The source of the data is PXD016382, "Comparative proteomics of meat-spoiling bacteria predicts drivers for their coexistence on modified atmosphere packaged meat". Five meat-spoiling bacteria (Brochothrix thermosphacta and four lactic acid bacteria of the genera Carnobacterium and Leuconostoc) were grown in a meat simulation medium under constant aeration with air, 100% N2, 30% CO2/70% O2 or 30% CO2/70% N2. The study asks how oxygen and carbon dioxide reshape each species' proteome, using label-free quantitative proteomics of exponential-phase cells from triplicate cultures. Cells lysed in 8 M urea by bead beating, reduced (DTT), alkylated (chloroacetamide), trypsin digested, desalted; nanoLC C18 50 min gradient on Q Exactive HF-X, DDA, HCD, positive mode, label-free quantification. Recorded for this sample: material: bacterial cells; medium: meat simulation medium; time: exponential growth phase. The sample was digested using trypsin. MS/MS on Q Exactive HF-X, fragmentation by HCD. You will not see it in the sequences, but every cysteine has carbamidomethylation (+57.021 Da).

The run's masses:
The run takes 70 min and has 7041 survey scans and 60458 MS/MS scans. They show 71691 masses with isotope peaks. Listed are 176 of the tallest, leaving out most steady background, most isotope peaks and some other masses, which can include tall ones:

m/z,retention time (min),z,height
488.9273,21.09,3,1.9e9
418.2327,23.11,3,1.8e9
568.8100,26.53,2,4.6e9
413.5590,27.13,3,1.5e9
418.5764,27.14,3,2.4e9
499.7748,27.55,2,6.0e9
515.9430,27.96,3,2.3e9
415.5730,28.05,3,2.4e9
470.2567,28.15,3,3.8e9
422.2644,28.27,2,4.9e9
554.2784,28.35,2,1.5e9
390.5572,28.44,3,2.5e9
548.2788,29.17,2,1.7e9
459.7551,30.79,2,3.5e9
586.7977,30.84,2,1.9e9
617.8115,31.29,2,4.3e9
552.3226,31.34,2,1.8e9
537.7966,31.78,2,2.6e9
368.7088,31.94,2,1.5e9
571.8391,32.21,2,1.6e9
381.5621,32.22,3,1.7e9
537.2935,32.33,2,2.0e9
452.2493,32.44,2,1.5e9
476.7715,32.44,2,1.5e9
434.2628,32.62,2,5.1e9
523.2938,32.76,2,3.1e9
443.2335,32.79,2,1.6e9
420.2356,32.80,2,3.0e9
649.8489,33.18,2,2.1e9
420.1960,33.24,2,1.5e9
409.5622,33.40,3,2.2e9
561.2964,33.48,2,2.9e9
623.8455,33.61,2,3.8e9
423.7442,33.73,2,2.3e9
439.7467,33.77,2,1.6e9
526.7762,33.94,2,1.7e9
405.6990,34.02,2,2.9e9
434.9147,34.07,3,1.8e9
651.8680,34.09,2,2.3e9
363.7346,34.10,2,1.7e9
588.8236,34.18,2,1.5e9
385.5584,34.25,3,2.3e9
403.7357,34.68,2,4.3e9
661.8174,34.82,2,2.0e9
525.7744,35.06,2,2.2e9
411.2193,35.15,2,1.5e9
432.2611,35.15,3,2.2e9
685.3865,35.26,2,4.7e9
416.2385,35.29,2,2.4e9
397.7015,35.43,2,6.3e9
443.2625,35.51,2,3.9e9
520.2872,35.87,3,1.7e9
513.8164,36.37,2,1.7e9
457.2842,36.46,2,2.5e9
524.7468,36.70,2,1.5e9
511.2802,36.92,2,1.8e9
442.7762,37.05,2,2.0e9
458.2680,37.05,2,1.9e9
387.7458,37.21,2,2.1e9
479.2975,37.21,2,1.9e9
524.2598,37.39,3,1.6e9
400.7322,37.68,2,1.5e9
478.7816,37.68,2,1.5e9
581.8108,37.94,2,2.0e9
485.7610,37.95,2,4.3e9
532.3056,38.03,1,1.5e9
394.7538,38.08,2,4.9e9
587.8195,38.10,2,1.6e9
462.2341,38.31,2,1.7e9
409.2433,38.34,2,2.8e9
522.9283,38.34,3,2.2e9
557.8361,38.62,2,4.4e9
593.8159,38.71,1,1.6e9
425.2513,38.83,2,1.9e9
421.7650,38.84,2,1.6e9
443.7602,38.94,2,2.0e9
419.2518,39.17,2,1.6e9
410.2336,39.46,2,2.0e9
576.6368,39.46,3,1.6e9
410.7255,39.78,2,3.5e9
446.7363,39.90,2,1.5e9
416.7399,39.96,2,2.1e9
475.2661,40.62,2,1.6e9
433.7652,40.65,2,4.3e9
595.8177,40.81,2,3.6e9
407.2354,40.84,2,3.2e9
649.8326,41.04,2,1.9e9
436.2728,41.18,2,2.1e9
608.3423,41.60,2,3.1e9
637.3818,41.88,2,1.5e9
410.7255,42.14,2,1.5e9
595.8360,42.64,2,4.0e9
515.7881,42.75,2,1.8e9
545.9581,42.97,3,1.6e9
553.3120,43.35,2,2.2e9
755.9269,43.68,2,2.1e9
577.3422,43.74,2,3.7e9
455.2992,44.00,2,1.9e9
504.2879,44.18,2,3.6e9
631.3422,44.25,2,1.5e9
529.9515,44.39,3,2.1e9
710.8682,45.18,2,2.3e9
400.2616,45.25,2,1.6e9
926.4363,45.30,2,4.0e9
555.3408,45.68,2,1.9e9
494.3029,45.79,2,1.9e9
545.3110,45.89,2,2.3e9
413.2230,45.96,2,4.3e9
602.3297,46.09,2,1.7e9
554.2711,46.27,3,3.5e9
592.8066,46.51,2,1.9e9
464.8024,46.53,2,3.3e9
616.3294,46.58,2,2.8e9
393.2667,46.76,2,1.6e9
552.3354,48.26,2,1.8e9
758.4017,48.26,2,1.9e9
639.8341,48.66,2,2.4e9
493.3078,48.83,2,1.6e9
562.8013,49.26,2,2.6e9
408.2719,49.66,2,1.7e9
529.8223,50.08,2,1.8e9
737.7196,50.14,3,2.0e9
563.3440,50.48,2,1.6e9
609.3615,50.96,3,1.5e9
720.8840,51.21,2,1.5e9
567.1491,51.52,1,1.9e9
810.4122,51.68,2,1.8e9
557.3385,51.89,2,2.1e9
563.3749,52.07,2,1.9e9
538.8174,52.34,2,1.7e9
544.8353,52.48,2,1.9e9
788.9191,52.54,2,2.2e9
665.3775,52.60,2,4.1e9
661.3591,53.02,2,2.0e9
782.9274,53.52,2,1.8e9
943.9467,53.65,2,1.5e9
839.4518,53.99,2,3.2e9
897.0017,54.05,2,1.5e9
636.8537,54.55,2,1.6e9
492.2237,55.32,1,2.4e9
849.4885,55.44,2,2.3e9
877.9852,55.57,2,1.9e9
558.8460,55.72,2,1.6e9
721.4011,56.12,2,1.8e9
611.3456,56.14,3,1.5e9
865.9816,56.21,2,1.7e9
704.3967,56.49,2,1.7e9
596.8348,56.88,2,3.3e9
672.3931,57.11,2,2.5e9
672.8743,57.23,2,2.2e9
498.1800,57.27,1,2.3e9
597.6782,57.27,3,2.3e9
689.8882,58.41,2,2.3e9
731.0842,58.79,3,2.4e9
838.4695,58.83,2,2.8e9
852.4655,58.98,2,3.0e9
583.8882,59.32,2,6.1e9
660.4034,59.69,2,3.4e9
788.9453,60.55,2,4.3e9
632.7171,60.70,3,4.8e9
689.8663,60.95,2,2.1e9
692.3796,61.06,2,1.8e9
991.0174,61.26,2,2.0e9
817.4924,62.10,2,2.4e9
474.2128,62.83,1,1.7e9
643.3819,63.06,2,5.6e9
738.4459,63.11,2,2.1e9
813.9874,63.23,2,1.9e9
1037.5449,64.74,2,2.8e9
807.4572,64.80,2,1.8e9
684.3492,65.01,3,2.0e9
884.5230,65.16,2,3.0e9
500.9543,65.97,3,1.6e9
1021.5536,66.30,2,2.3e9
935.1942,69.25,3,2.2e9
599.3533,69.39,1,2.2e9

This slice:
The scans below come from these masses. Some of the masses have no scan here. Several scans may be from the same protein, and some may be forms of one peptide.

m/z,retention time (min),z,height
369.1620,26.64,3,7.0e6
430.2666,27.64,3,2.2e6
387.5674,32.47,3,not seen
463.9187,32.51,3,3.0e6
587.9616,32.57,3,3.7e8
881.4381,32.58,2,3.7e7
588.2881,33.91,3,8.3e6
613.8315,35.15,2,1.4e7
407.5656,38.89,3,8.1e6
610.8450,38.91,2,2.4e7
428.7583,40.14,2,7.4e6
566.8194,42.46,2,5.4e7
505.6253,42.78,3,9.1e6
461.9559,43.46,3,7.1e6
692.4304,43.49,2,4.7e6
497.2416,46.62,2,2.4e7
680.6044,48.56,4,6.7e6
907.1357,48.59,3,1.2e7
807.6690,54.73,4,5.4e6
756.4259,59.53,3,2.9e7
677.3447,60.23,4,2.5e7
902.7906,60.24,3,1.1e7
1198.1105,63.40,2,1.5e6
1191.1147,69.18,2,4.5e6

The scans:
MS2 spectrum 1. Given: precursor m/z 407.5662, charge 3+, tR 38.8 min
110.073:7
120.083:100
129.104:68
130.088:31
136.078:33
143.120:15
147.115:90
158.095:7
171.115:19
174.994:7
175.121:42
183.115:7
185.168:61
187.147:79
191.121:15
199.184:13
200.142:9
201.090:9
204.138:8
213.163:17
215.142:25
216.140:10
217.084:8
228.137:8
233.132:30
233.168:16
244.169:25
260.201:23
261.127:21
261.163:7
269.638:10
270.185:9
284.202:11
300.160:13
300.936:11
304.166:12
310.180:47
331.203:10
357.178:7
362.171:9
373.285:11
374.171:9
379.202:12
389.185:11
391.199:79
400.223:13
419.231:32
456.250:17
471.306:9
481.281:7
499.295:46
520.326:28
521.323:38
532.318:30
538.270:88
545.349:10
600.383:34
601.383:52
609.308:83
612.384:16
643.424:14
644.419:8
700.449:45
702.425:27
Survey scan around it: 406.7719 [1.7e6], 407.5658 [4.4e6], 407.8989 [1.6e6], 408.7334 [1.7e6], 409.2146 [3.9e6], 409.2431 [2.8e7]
Candidate: AKAEVLAFSER, probability 99%
Protein: Putative pyruvate oxidase, thiamin-dependent, FAD-binding (BTBSAS_160025, A0A2X0Q197)
Fragment annotation:
mz,ion
120.083,imm F
538.270,y4
609.308,y5
391.199,y3
499.295,b5
175.121,y1
261.127,y4-17(2+)
612.384,b6
300.160,internal-AEV
400.223,b4
304.166,y2
269.638,y4(2+)
200.142,b2
374.171,y3-17
183.115,b2-17
158.095,y1-17
481.281,b5-18
Apparently also in the isolation window: IGIIGASGK/2 at m/z 408.26, with y1 147.115, b2 171.115, y2 204.138, b3 284.202, y5 419.231, y6 532.318, y8 702.425

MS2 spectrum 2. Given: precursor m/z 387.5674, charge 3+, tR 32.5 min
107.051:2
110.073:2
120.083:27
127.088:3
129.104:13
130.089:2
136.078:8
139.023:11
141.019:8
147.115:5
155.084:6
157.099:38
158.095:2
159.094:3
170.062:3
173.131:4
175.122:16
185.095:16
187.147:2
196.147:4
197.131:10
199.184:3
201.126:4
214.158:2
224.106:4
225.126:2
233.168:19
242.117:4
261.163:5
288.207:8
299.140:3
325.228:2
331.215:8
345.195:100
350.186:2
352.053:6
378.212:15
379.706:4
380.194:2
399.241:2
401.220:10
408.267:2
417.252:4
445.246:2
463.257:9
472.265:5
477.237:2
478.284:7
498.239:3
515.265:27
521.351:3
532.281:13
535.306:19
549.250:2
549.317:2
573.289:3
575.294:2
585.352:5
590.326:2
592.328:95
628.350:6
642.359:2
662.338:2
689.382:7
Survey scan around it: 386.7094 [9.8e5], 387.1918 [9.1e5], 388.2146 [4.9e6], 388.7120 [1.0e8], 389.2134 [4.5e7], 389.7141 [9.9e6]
Candidate: KPVM(ox)LIGTGTK, probability 90%
Protein: Putative pyruvate oxidase, thiamin-dependent, FAD-binding (BTBSAS_160025, A0A2X0Q197)
Fragment annotation:
mz,ion
129.104,y1-18
463.257,y5
472.265,b4
585.352,b5
147.115,y1
521.351,b5-64
130.089,y1-17
325.228,b3
445.246,y5-18
408.267,b4-64

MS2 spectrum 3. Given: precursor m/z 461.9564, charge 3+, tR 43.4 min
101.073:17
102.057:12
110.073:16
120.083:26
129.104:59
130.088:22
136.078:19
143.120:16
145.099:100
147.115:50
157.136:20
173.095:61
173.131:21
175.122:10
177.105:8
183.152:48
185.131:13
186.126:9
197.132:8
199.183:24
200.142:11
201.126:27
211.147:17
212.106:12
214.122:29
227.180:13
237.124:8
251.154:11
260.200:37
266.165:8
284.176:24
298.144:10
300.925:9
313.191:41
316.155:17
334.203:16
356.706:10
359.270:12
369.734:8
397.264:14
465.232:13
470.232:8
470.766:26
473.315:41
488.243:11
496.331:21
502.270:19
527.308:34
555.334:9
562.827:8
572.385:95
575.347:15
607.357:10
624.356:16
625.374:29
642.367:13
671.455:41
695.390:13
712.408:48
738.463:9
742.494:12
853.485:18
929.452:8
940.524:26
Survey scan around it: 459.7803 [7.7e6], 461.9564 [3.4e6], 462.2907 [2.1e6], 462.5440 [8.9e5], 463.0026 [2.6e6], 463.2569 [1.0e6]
Candidate: AKINAGSAVVNVLK, probability 99%
Protein: Putative pyruvate oxidase, thiamin-dependent, FAD-binding (BTBSAS_160025, A0A2X0Q197)
Fragment annotation:
mz,ion
572.385,y5
129.104,y1-18
147.115,y1
671.455,y6
313.191,internal-VVN
473.315,y4
260.200,y2
130.088,y1-17
624.356,b7-18
695.390,b8-18
642.367,b7
742.494,y7
359.270,y3
200.142,b2
555.334,b6
562.827,b12(2+)

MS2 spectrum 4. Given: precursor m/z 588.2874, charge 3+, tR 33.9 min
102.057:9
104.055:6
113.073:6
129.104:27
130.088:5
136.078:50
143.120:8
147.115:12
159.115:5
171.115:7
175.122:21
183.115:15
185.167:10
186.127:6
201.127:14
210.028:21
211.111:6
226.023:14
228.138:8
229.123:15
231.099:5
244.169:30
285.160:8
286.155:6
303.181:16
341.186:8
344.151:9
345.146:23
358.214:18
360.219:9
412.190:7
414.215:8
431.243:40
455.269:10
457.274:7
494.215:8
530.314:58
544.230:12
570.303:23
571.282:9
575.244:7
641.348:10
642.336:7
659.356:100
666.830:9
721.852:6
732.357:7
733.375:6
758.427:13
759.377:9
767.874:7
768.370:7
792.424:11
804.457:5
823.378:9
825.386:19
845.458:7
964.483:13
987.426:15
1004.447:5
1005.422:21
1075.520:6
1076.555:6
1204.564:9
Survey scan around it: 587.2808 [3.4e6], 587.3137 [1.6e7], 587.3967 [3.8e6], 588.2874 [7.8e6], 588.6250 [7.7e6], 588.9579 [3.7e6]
Candidate: LN(deam)AMKEDDSVEVQQR, probability 98%
Protein: DUF1797 domain-containing protein (ykuJ, A0A1D2KYE3)
Fragment annotation:
mz,ion
659.356,y5
530.314,y4
431.243,y3
175.122,y1
1005.422,b9
825.386,y14(2+)
303.181,y2
229.123,b2
987.426,b9-18
201.127,a2
758.427,y6
641.348,y5-18
1204.564,y10
102.057,imm E
666.830,y11(2+)
414.215,y3-17
228.138,internal-VQ
494.215,b9-18(2+)
845.458,y7
768.370,y13(2+)+i
642.336,y5-17
732.357,y12(2+)
767.874,y13(2+)
211.111,b2-18
104.055,imm M
1075.520,y9
286.155,y2-17

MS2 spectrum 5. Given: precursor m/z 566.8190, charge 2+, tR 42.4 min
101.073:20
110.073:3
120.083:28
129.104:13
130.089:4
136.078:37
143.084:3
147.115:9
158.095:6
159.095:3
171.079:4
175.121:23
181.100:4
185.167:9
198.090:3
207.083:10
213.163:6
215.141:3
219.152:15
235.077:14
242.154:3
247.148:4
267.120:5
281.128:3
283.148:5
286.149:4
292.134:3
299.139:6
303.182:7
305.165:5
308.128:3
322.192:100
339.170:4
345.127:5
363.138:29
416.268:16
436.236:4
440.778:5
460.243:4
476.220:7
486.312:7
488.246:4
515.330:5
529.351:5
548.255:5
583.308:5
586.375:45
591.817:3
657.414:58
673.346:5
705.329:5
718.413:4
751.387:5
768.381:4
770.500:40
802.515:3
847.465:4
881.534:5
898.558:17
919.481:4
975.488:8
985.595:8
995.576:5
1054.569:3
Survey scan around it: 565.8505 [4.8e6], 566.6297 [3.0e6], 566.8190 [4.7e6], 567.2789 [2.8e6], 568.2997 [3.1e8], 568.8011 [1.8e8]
Candidate: M(ox)SQLAGIIQR, probability 99%
Protein: DUF1797 domain-containing protein (ykuJ, A0A1D2KYE3)
Fragment annotation:
mz,ion
657.414,y6
586.375,y5
770.500,y7
363.138,b3
175.121,y1
101.073,imm Q
898.558,y8
416.268,y3
235.077,b2
207.083,a2
985.595,y9
303.182,y2
476.220,b4
299.139,b3-64
158.095,y1-17
881.534,y8-17
345.127,b3-18
529.351,y4
171.079,b2-64
242.154,internal-QL

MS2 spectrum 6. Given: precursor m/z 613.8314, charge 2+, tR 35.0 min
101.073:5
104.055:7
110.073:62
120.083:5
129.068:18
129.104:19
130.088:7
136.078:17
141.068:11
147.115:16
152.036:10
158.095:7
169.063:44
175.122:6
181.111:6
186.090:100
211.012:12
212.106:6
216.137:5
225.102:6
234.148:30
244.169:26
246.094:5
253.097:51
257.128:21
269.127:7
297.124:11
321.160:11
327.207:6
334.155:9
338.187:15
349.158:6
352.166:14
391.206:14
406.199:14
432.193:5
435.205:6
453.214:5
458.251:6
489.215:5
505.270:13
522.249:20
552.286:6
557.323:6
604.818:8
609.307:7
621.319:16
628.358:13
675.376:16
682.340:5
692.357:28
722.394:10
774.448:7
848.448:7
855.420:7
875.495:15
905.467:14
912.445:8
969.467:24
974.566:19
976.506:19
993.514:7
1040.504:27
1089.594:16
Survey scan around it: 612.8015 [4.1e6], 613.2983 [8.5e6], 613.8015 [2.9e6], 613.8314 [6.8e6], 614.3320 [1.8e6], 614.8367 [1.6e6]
Candidate: HDVTVGIVGDSK, probability 99%
Protein: Putative pyruvate oxidase, thiamin-dependent, FAD-binding (BTBSAS_160025, A0A2X0Q197)
Fragment annotation:
mz,ion
110.073,imm H
253.097,b2
234.148,y2
129.104,y1-18
974.566,y10
147.115,y1
1089.594,y11
675.376,y7
875.495,y9
406.199,y4
352.166,b3
505.270,y5
722.394,b7
334.155,b3-18
609.307,b6
774.448,y8
130.088,y1-17
993.514,b10
225.102,a2
435.205,b4-18
327.207,internal-GIVG
552.286,b5
453.214,b4
216.137,y2-18

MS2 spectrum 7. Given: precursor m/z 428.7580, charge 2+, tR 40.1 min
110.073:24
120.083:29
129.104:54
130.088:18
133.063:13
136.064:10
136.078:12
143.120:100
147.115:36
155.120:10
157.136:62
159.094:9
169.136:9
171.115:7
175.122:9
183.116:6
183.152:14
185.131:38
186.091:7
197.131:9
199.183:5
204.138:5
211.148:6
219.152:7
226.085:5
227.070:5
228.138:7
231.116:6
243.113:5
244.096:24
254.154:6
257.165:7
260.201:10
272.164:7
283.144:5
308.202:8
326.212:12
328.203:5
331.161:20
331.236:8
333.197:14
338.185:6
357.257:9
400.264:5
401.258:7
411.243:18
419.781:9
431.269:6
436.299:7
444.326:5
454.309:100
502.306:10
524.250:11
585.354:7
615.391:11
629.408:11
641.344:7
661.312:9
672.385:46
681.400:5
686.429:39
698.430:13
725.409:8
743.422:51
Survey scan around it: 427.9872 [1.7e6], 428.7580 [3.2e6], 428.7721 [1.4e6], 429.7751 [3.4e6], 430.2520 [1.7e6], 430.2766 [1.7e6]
Candidate: IASMPPLK, probability 99%
Protein: Putative pyruvate oxidase, thiamin-dependent, FAD-binding (BTBSAS_160025, A0A2X0Q197)
Fragment annotation:
mz,ion
454.309,y4
157.136,a2
129.104,y1-18
743.422,y7
672.385,y6
185.131,b2
147.115,y1
130.088,y1-17
260.201,y2
357.257,y3
308.202,internal-PPL
725.409,y7-18
436.299,y4-18
272.164,b3
585.354,y5
254.154,b3-18

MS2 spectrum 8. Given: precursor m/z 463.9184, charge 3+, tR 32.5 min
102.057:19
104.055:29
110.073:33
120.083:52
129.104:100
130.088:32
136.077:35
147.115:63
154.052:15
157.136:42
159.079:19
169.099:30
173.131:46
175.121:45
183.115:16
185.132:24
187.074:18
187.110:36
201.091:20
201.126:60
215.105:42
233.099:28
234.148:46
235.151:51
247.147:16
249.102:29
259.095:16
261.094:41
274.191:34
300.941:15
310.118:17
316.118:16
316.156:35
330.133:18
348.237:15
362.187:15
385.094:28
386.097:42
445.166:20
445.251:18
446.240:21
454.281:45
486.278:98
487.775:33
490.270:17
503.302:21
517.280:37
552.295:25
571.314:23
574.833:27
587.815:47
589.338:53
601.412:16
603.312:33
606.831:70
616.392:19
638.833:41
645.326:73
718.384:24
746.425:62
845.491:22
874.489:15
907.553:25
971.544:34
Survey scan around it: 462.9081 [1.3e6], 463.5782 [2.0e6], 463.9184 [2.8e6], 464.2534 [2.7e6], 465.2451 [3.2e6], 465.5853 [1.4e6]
Candidate: IASM(ox)PPLKDVM(ox)R, probability 90%
Protein: Putative pyruvate oxidase, thiamin-dependent, FAD-binding (BTBSAS_160025, A0A2X0Q197)
Fragment annotation:
mz,ion
486.278,y8(2+)
606.831,y11-64(2+)
454.281,y8-64(2+)
175.121,y1
157.136,a2
638.833,y11(2+)
971.544,y8
603.312,y10(2+)
104.055,imm M
907.553,y8-64
185.132,b2
571.314,y10-64(2+)
874.489,y7
Apparently also in the isolation window: VDAEEVTKAEAAR/3 at m/z 463.58, with b2 215.105, y4 446.240, y5 517.280, y7 746.425, y8 845.491

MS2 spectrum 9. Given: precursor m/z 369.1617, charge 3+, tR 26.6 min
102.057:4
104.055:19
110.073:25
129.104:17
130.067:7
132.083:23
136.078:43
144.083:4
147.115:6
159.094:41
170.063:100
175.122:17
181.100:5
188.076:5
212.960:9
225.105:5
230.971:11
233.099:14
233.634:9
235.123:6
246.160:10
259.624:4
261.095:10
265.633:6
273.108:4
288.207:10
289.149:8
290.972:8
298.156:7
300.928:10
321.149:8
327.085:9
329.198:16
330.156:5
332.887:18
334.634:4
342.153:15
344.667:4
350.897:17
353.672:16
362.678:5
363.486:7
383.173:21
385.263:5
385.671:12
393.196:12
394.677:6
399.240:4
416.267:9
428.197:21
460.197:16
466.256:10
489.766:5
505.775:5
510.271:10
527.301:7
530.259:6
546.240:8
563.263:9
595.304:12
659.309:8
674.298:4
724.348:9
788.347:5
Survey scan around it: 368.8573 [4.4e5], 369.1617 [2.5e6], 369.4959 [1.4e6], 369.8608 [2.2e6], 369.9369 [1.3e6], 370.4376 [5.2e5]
Candidate: WMEEHM(ox)AR, probability 99%
Protein: Putative pyruvate oxidase, thiamin-dependent, FAD-binding (BTBSAS_160025, A0A2X0Q197)
Fragment annotation:
mz,ion
159.094,imm W
110.073,imm H
428.197,y7-64(2+)
104.055,imm M
175.122,y1
329.198,y3-64
460.197,y7(2+)
595.304,y5-64
385.671,y6-18(2+)
393.196,y3
246.160,y2
466.256,y4-64
724.348,y6-64
233.634,y4-64(2+)
659.309,y5
321.149,y5-18(2+)
363.486,precursor-17(3+)
298.156,y5-64(2+)
265.633,y4(2+)
394.677,y6(2+)
530.259,y4
362.678,y6-64(2+)
330.156,y5(2+)
788.347,y6
102.057,imm E

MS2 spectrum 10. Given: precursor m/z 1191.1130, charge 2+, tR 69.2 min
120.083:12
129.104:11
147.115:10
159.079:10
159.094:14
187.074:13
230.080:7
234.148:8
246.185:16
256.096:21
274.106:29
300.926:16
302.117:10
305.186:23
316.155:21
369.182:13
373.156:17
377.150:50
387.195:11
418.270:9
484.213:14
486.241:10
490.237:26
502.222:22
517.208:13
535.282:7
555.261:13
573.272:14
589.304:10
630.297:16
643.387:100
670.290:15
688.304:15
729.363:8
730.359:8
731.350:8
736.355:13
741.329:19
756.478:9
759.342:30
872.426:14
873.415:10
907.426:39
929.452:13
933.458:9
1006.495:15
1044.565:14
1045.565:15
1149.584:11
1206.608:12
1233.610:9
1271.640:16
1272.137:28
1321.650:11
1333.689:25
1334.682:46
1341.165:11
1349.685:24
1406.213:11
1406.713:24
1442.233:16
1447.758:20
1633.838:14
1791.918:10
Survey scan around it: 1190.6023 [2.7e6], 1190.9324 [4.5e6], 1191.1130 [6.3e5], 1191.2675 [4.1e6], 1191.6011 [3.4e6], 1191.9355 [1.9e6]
Candidate: NDFLVSAWLGTMGCALPGAIASK picked at isotope +2, probability 99%
Protein: Putative pyruvate oxidase, thiamin-dependent, FAD-binding (BTBSAS_160025, A0A2X0Q197)
Fragment annotation:
mz,ion
643.387,y7
377.150,b3
1334.682,y14+i
490.237,b4
1333.689,y14
305.186,y3
1045.565,y11+i
159.094,imm W
1044.565,y11
120.083,imm F
129.104,y1-18
147.115,y1
589.304,b5
418.270,y4
756.478,y8
933.458,b8
234.148,y2
729.363,b7-18
230.080,b2

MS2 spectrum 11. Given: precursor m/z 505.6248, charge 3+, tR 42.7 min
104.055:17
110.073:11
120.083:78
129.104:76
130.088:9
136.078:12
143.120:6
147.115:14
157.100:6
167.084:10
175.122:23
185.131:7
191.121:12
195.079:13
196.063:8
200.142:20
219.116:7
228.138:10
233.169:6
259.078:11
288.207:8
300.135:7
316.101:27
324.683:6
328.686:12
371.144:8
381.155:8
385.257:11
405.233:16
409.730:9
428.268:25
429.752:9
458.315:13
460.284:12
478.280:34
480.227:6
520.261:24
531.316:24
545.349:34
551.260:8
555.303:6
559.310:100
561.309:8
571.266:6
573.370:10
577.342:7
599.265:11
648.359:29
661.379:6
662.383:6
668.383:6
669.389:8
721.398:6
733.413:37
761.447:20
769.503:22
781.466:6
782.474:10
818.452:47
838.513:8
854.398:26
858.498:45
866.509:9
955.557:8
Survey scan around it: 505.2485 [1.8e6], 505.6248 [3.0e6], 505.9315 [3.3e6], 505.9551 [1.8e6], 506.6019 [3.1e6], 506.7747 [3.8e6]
Candidate: RIASMPPLKDVMR picked at isotope +1, probability 99%
Protein: Putative pyruvate oxidase, thiamin-dependent, FAD-binding (BTBSAS_160025, A0A2X0Q197)
Fragment annotation:
mz,ion
559.310,b5
858.498,y7
478.280,y8(2+)
648.359,y5
428.268,b4
531.316,a5
520.261,y4
175.122,y1
761.447,y6
104.055,imm M
405.233,y3
328.686,b6(2+)
429.752,y7(2+)
866.509,b8
838.513,a8
955.557,y8
324.683,y5(2+)

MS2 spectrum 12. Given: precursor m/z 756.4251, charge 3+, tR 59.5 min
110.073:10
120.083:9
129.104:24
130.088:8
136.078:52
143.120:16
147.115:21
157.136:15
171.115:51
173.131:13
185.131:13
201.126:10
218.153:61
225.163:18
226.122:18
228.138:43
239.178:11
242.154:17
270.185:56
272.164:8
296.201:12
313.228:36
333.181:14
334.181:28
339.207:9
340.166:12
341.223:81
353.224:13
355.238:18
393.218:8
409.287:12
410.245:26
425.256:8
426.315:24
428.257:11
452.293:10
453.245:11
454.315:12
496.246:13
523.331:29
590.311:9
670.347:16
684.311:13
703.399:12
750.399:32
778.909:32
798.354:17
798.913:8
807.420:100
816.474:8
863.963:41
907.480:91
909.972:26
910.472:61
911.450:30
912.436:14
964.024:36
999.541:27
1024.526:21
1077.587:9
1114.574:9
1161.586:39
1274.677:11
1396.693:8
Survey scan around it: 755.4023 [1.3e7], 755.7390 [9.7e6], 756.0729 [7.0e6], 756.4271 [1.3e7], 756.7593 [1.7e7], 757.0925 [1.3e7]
Candidate: IGVALSIGGPGAIHLLNGMYDAK, probability 99%
Protein: Putative pyruvate oxidase, thiamin-dependent, FAD-binding (BTBSAS_160025, A0A2X0Q197)
Fragment annotation:
mz,ion
807.420,y16(2+)
907.480,y18(2+)
341.223,b4
218.153,y2
270.185,b3
136.078,imm Y
171.115,b2
228.138,internal-LN
863.963,y17(2+)
1161.586,y10
313.228,a4
964.024,y19(2+)
778.909,y15(2+)
750.399,y14(2+)
911.450,y8
523.331,b6-18
999.541,y20(2+)
129.104,y1-18
1024.526,y9
147.115,y1
226.122,internal-PGA
242.154,internal-GAI
798.354,y7
143.120,a2
157.136,internal-AL-28
333.181,y3
684.311,y6
185.131,internal-AL
496.246,y4
1274.677,y11
201.126,y2-17
110.073,imm H
1077.587,y22(2+)
339.207,internal-PGAI
272.164,internal-ALS
130.088,y1-17
798.913,y16-17(2+)

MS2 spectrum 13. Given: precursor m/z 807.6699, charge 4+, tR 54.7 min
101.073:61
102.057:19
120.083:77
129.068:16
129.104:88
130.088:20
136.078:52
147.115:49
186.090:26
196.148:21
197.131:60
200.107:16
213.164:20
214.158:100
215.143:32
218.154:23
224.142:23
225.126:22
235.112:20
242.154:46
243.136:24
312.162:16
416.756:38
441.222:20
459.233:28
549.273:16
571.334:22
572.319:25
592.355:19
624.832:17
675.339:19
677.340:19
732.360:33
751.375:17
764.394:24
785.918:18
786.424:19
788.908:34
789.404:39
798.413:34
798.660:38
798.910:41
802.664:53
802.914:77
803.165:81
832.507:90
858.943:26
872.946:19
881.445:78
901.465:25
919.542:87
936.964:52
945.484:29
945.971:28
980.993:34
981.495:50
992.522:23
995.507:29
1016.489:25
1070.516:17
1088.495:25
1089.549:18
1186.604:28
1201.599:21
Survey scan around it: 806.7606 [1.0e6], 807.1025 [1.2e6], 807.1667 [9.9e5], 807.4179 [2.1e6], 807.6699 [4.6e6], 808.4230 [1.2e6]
Candidate: QLSFIKYEQQAQGQLNYGIDHGDINFAK picked at isotope +2, probability 85%
Protein: Putative pyruvate oxidase, thiamin-dependent, FAD-binding (BTBSAS_160025, A0A2X0Q197)
Fragment annotation:
mz,ion
214.158,a2
129.104,y1-18
803.165,precursor-17(4+)+i
881.445,y16(2+)
120.083,imm F
802.914,precursor-17(4+)
101.073,a1
802.664,precursor-18(4+)
936.964,y17-17(2+)
136.078,imm Y
981.495,y18(2+)+i
147.115,y1
242.154,b2
789.404,y14(2+)+i
788.908,y14(2+)
980.993,y18(2+)
732.360,y13(2+)
995.507,y26(3+)
945.484,y17(2+)
1186.604,y11
459.233,b4-17
186.090,internal-QG
901.465,y8
1016.489,y9
572.319,b5-17
992.522,b8-17
218.154,y2
224.142,b2-18
225.126,b2-17
571.334,b5-18
130.088,y1-17
235.112,internal-SF
102.057,imm E
592.355,y5
675.339,y12(2+)
624.832,b10-17(2+)
312.162,b3-17
549.273,internal-KYEQ
200.107,internal-QA

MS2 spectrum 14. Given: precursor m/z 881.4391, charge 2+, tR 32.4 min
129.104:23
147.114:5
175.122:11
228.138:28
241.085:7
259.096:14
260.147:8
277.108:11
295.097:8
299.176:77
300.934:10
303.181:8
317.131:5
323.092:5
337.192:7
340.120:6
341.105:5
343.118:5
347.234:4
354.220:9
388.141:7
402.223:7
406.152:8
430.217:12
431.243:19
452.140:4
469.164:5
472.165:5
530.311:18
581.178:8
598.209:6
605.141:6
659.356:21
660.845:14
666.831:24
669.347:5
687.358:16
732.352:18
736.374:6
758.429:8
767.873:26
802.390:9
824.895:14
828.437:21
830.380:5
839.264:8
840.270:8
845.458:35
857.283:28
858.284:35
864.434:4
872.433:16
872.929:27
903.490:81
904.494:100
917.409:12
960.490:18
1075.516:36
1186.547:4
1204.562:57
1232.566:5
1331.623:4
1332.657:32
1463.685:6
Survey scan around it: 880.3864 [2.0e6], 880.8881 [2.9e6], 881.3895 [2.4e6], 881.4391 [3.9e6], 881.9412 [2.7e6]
Compared with scan 4, the neutral mass is about 0.98 Da lighter. Recurring here: that scan's y5, y6, y7, y9, y10, y11(2+), y12(2+) and y13(2+). Moved by the same mass, divided by the ion's charge: scan 4's y14(2+) to 824.895.
Candidate: LNAMKEDDSVEVQQR, probability 99%
Protein: DUF1797 domain-containing protein (ykuJ, A0A1D2KYE3)
Fragment annotation:
mz,ion
299.176,b3
1204.562,y10
1075.516,y9
845.458,y7
1332.657,y11
228.138,b2
872.929,precursor-17(2+)
767.873,y13(2+)
666.831,y11(2+)
659.356,y5
828.437,y7-17
431.243,y3
530.311,y4
960.490,y8
732.352,y12(2+)
687.358,b6
872.433,precursor-18(2+)
824.895,y14(2+)
917.409,b8
430.217,b4
175.122,y1
802.390,b7
260.147,internal-MK
303.181,y2
758.429,y6
402.223,a4
1232.566,b11
669.347,b6-18
317.131,internal-NAM
1186.547,y10-18
1331.623,b12

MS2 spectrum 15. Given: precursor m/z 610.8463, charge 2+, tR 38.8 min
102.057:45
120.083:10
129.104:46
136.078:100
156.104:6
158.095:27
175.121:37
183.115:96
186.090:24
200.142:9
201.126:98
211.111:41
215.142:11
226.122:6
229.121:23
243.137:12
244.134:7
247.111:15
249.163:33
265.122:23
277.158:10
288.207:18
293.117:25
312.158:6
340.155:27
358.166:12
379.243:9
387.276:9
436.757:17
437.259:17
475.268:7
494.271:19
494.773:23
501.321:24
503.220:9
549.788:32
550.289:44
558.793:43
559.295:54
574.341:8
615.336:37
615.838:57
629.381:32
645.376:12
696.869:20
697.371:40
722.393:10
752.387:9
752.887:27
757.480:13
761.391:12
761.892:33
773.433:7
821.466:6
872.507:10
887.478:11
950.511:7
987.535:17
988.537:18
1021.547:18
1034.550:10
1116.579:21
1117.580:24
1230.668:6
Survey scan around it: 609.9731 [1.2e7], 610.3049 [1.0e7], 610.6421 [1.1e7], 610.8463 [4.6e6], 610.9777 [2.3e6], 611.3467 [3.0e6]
Candidate: AKAEVLAFSER, probability 90%
Protein: Putative pyruvate oxidase, thiamin-dependent, FAD-binding (BTBSAS_160025, A0A2X0Q197)
Fragment annotation:
mz,ion
183.115,b2-17
102.057,imm E
175.121,y1
158.095,y1-17
1021.547,y9
120.083,imm F
722.393,y6
200.142,b2
950.511,y8
821.466,y7

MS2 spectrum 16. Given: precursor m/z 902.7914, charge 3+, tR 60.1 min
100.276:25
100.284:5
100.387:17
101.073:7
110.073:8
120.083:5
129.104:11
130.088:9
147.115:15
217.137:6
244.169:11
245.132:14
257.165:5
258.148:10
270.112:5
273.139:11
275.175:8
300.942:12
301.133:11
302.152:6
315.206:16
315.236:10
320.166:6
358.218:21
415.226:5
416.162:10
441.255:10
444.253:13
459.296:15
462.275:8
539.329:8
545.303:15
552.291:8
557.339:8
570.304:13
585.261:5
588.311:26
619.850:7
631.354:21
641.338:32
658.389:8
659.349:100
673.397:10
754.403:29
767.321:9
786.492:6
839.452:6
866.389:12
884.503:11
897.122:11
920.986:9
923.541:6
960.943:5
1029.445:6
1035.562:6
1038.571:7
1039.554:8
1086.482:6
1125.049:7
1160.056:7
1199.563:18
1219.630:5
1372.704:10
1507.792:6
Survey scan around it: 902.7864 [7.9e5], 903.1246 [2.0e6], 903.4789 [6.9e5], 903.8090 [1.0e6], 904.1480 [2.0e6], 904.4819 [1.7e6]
Candidate: NWDVDHVYGLPGDSIDHIVDALQK, probability 99%
Protein: Putative pyruvate oxidase, thiamin-dependent, FAD-binding (BTBSAS_160025, A0A2X0Q197)
Fragment annotation:
mz,ion
754.403,y14(2+)
1199.563,b10
147.115,y1
459.296,y4
866.389,b7
897.122,precursor-17(3+)
301.133,b2
129.104,y1-18
273.139,a2
673.397,y6
258.148,y2-17
416.162,b3
920.986,y17(2+)
767.321,b6
130.088,y1-17
462.275,y8(2+)
110.073,imm H
275.175,y2
1160.056,b21(2+)
1038.571,y9
619.850,y11(2+)
101.073,imm Q
1086.482,b9
839.452,y16(2+)
320.166,internal-VYG
1029.445,b8
1507.792,y14
923.541,y8
960.943,b17(2+)
270.112,internal-PGD
585.261,internal-PGDSID
257.165,y2-18

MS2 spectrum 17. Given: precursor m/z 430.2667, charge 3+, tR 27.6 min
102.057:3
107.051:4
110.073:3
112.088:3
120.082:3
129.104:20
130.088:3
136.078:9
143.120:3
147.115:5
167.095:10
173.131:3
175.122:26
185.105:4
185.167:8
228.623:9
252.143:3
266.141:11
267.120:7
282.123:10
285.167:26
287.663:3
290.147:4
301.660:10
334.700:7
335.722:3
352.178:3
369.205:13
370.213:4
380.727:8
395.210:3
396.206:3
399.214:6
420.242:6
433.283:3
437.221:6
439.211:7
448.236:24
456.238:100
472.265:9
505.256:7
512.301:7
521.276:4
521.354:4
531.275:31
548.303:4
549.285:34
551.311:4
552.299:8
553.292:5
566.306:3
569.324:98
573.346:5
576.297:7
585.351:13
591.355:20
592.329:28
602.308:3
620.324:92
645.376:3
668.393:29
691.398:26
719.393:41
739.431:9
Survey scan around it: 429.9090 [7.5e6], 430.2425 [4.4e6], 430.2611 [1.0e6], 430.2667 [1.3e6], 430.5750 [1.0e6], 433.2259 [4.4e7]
Compared with scan 2, the neutral mass is about 128.10 Da heavier. The peaks in common include scan 2's b4, b5 and y1. Shifted by that mass: that scan's y5 to 591.355 (y6 here).
Candidate: KPVM(ox)LIGTGTKK, probability 90%
Protein: Putative pyruvate oxidase, thiamin-dependent, FAD-binding (BTBSAS_160025, A0A2X0Q197)
Fragment annotation:
mz,ion
591.355,y6
129.104,y1-18
585.351,b5
472.265,b4
420.242,b8-17(2+)
573.346,y6-18
147.115,y1
521.354,b5-64
130.088,y1-17
433.283,y4

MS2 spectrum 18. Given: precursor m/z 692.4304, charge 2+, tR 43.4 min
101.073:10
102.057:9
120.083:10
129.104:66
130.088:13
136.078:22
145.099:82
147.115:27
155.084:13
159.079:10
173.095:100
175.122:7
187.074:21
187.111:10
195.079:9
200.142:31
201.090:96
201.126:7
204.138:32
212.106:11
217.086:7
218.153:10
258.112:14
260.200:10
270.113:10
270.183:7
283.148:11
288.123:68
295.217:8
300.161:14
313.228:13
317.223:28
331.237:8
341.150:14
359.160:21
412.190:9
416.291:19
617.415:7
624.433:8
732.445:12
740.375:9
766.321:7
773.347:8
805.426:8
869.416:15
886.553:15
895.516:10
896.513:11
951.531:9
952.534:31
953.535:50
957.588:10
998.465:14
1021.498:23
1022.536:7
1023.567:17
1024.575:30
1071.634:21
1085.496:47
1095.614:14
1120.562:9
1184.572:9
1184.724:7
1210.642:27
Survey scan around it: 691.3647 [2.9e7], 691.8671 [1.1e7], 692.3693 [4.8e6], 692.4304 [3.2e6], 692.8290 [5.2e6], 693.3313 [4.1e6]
Same neutral mass as scan 3, in a different charge state and at about the same time. The peaks in common include that scan's b2, y1 and y2.
Candidate: AKINAGSAVVNVLK, probability 90%
Protein: Putative pyruvate oxidase, thiamin-dependent, FAD-binding (BTBSAS_160025, A0A2X0Q197)
Fragment annotation:
mz,ion
129.104,y1-18
200.142,b2
147.115,y1
1071.634,y11
886.553,y9
313.228,b3
130.088,y1-17
957.588,y10
260.200,y2
295.217,b3-18
1184.724,y12
Apparently also in the isolation window: AEVSEEM(ox)FDLAK/2 at m/z 692.83, with b2 201.090, y2 218.153, b3 300.161, y3 331.237, y6 740.375, y7 869.416, y8 998.465, y9 1085.496, y10 1184.572

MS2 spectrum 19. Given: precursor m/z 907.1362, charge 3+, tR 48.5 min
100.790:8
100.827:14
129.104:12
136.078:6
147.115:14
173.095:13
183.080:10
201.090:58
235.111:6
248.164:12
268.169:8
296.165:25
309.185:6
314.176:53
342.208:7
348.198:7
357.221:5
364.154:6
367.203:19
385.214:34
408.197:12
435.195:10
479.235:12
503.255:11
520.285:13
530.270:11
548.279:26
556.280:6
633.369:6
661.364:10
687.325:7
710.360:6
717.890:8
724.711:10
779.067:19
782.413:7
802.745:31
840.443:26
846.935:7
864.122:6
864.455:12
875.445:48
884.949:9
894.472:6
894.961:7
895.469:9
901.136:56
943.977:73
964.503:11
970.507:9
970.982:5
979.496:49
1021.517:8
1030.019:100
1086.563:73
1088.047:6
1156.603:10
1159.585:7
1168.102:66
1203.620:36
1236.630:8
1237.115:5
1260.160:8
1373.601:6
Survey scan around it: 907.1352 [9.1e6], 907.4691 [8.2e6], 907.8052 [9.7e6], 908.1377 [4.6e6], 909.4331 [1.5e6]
Candidate: EALAYLTAHGEEVTNRPFLQACTK, probability 99%
Protein: Putative pyruvate oxidase, thiamin-dependent, FAD-binding (BTBSAS_160025, A0A2X0Q197)
Fragment annotation:
mz,ion
1030.019,y18(2+)
1086.563,y19(2+)
943.977,y16(2+)
1168.102,y20(2+)
201.090,b2
901.136,precursor-18(3+)
314.176,b3
979.496,y17(2+)
875.445,y15(2+)
1203.620,y21(2+)
385.214,b4
802.745,y21(3+)
840.443,y22(3+)
548.279,b5
296.165,b3-18
367.203,b4-18
147.115,y1
173.095,a2
520.285,a5
408.197,y3
479.235,y4
248.164,y2
864.455,y23(3+)+i
129.104,y1-18
530.270,b5-18
964.503,y8
661.364,b6
183.080,b2-18
1156.603,b21(2+)
970.507,b9
1260.160,y22(2+)
1236.630,b22(2+)
717.890,y12(2+)
348.198,internal-LAY
1159.585,y20-17(2+)
782.413,y13(2+)
846.935,y14(2+)
864.122,y23(3+)
136.078,imm Y
235.111,internal-AY
633.369,a6
357.221,a4
970.982,y17-17(2+)

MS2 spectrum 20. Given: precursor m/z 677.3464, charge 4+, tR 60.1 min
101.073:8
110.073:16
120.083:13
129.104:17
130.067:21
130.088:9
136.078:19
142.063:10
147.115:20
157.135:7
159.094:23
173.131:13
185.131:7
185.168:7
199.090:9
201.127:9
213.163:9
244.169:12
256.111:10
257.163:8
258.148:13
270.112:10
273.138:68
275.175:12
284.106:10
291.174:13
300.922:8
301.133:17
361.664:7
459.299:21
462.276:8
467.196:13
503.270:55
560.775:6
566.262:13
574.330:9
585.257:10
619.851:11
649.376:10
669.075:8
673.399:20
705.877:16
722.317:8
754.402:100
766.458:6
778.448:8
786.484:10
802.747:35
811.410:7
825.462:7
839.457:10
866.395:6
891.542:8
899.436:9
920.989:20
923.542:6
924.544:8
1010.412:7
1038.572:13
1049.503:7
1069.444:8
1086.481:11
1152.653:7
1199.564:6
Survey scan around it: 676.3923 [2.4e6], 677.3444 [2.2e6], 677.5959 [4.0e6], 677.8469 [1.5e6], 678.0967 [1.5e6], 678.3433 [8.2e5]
Same neutral mass as scan 16, at another charge and at about the same time. Shared peaks include that scan's y6, y8, y8(2+), y9, y11(2+), y14(2+), y16(2+) and y17(2+).
Candidate: NWDVDHVYGLPGDSIDHIVDALQK, probability 99%
Protein: Putative pyruvate oxidase, thiamin-dependent, FAD-binding (BTBSAS_160025, A0A2X0Q197)
Fragment annotation:
mz,ion
754.402,y14(2+)
273.138,a2
503.270,y14(3+)
802.747,y22(3+)
159.094,imm W
459.299,y4
920.989,y17(2+)
673.399,y6
147.115,y1
136.078,imm Y
301.133,b2
129.104,y1-18
110.073,imm H
705.877,y13(2+)
467.196,internal-DVDH
1038.572,y9
173.131,internal-SI-28
258.148,y2-17
275.175,y2
1086.481,b9
619.851,y11(2+)
786.484,y7
839.457,y16(2+)
284.106,b2-17
270.112,internal-PGD
585.257,internal-PGDSID
201.127,internal-SI
130.088,y1-17
574.330,y5
213.163,internal-IV
257.163,y2-18
462.276,y8(2+)
1069.444,b9-17
101.073,imm Q
185.168,internal-IV-28
185.131,internal-AL
157.135,internal-AL-28
1199.564,b10
923.542,y8
866.395,b7

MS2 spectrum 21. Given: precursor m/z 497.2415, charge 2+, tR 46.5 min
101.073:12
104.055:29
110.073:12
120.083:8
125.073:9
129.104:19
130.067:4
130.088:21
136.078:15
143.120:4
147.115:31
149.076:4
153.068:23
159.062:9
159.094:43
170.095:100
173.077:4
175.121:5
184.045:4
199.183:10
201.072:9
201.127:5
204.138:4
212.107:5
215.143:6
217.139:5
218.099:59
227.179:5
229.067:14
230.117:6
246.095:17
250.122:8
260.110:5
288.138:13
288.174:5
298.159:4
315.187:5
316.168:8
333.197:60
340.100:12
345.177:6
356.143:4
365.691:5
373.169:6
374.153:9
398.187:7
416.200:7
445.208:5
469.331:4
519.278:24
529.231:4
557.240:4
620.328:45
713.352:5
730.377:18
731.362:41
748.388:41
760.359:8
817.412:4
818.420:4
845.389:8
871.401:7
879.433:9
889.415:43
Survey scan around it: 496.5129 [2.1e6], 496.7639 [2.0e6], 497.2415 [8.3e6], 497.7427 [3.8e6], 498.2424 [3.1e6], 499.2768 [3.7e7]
Candidate: NMQTWWK, probability 99%
Protein: Putative pyruvate oxidase, thiamin-dependent, FAD-binding (BTBSAS_160025, A0A2X0Q197)
Fragment annotation:
mz,ion
333.197,y2
218.099,a2
620.328,y4
159.094,imm W
748.388,y5
731.362,y5-17
147.115,y1
104.055,imm M
519.278,y3
130.088,y1-17
129.104,y1-18
730.377,y5-18
246.095,b2
229.067,b2-17
288.138,internal-TW
101.073,imm Q
879.433,y6
374.153,b3
316.168,y2-17
416.200,internal-QTW
398.187,internal-QTW-18
230.117,internal-QT
345.177,internal-WW-28
373.169,internal-WW
260.110,internal-MQ
365.691,y5-18(2+)
212.107,internal-QT-18
315.187,y2-18
356.143,b3-18

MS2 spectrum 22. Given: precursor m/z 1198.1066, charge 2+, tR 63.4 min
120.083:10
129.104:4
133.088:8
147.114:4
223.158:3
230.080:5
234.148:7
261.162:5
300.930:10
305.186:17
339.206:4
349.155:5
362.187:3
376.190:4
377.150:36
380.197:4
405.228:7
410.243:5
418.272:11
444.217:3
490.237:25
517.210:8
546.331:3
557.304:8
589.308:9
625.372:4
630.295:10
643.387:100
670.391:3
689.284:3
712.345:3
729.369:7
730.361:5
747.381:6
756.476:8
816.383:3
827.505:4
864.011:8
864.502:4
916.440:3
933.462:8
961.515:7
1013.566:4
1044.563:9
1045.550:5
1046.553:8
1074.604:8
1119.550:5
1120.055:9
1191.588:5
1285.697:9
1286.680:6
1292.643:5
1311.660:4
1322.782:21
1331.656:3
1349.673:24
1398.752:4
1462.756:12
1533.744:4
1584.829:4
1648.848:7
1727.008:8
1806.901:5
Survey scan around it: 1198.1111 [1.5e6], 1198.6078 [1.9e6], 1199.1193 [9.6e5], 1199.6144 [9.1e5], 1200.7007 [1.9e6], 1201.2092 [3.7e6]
Candidate: NDFLVSAWLGTM(ox)GCALPGAIASK, probability 99%
Protein: Putative pyruvate oxidase, thiamin-dependent, FAD-binding (BTBSAS_160025, A0A2X0Q197)
Fragment annotation:
mz,ion
643.387,y7
377.150,b3
490.237,b4
1349.673,y14
305.186,y3
1462.756,y15
418.272,y4
120.083,imm F
1044.563,y11
589.308,b5
933.462,b8
756.476,y8
1046.553,b9
1648.848,y16
729.369,b7-18
234.148,y2
747.381,b7
261.162,internal-FL
1806.901,y18
230.080,b2
1292.643,y13
730.361,b7-17
410.243,internal-PGAIA
1191.588,y12
349.155,a3
339.206,internal-ALPG
625.372,y7-18
147.114,y1
827.505,y9
129.104,y1-18
1398.752,y15-64
376.190,internal-DFL
546.331,y6
916.440,b8-17
1331.656,y14-18
Apparently also in the isolation window: SGELGILPGHIPLVSPVDIDIVR/2 at m/z 1198.70, with b5 444.217, b6 557.304, b11 1074.604, y12 1322.782, y16 1727.008

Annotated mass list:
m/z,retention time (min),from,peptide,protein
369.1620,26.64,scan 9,WMEEHM(ox)AR,"Putative pyruvate oxidase, thiamin-dependent, FAD-binding (A0A2X0Q197)"
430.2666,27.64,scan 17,KPVM(ox)LIGTGTKK,"Putative pyruvate oxidase, thiamin-dependent, FAD-binding (A0A2X0Q197)"
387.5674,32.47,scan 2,KPVM(ox)LIGTGTK,"Putative pyruvate oxidase, thiamin-dependent, FAD-binding (A0A2X0Q197)"
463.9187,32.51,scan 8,IASM(ox)PPLKDVM(ox)R,"Putative pyruvate oxidase, thiamin-dependent, FAD-binding (A0A2X0Q197)"
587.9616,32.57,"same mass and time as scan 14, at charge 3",LNAMKEDDSVEVQQR,ykuJ
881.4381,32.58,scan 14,LNAMKEDDSVEVQQR,ykuJ
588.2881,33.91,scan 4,LN(deam)AMKEDDSVEVQQR,ykuJ
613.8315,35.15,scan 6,HDVTVGIVGDSK,"Putative pyruvate oxidase, thiamin-dependent, FAD-binding (A0A2X0Q197)"
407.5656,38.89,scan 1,AKAEVLAFSER,"Putative pyruvate oxidase, thiamin-dependent, FAD-binding (A0A2X0Q197)"
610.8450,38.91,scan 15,AKAEVLAFSER,"Putative pyruvate oxidase, thiamin-dependent, FAD-binding (A0A2X0Q197)"
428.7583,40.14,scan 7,IASMPPLK,"Putative pyruvate oxidase, thiamin-dependent, FAD-binding (A0A2X0Q197)"
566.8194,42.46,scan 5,M(ox)SQLAGIIQR,ykuJ
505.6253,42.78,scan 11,RIASMPPLKDVMR picked at isotope +1,"Putative pyruvate oxidase, thiamin-dependent, FAD-binding (A0A2X0Q197)"
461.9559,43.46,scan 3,AKINAGSAVVNVLK,"Putative pyruvate oxidase, thiamin-dependent, FAD-binding (A0A2X0Q197)"
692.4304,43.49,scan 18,AKINAGSAVVNVLK,"Putative pyruvate oxidase, thiamin-dependent, FAD-binding (A0A2X0Q197)"
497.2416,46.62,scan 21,NMQTWWK,"Putative pyruvate oxidase, thiamin-dependent, FAD-binding (A0A2X0Q197)"
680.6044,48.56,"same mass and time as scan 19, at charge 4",EALAYLTAHGEEVTNRPFLQACTK,"Putative pyruvate oxidase, thiamin-dependent, FAD-binding (A0A2X0Q197)"
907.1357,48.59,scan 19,EALAYLTAHGEEVTNRPFLQACTK,"Putative pyruvate oxidase, thiamin-dependent, FAD-binding (A0A2X0Q197)"
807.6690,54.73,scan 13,QLSFIKYEQQAQGQLNYGIDHGDINFAK picked at isotope +2,"Putative pyruvate oxidase, thiamin-dependent, FAD-binding (A0A2X0Q197)"
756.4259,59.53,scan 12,IGVALSIGGPGAIHLLNGMYDAK,"Putative pyruvate oxidase, thiamin-dependent, FAD-binding (A0A2X0Q197)"
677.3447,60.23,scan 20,NWDVDHVYGLPGDSIDHIVDALQK,"Putative pyruvate oxidase, thiamin-dependent, FAD-binding (A0A2X0Q197)"
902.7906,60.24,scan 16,NWDVDHVYGLPGDSIDHIVDALQK,"Putative pyruvate oxidase, thiamin-dependent, FAD-binding (A0A2X0Q197)"
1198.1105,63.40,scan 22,NDFLVSAWLGTM(ox)GCALPGAIASK,"Putative pyruvate oxidase, thiamin-dependent, FAD-binding (A0A2X0Q197)"
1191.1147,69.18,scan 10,NDFLVSAWLGTMGCALPGAIASK picked at isotope +2,"Putative pyruvate oxidase, thiamin-dependent, FAD-binding (A0A2X0Q197)"

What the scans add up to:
- Scans 1, 2, 3, 6, 7, 8, 9, 10, 11, 12, 13, 15, 16, 17, 18, 19, 20, 21 and 22: 15 peptides of Putative pyruvate oxidase, thiamin-dependent, FAD-binding (BTBSAS_160025, A0A2X0Q197). These scans cover residues 2-39, 69-91, 205-227, 304-354, 399-421, 464-491 and 561-573 of its 576 residues.
- Scans 4, 5 and 14: 2 peptides of DUF1797 domain-containing protein (ykuJ, A0A1D2KYE3). These scans cover residues 1-25 of its 77 residues.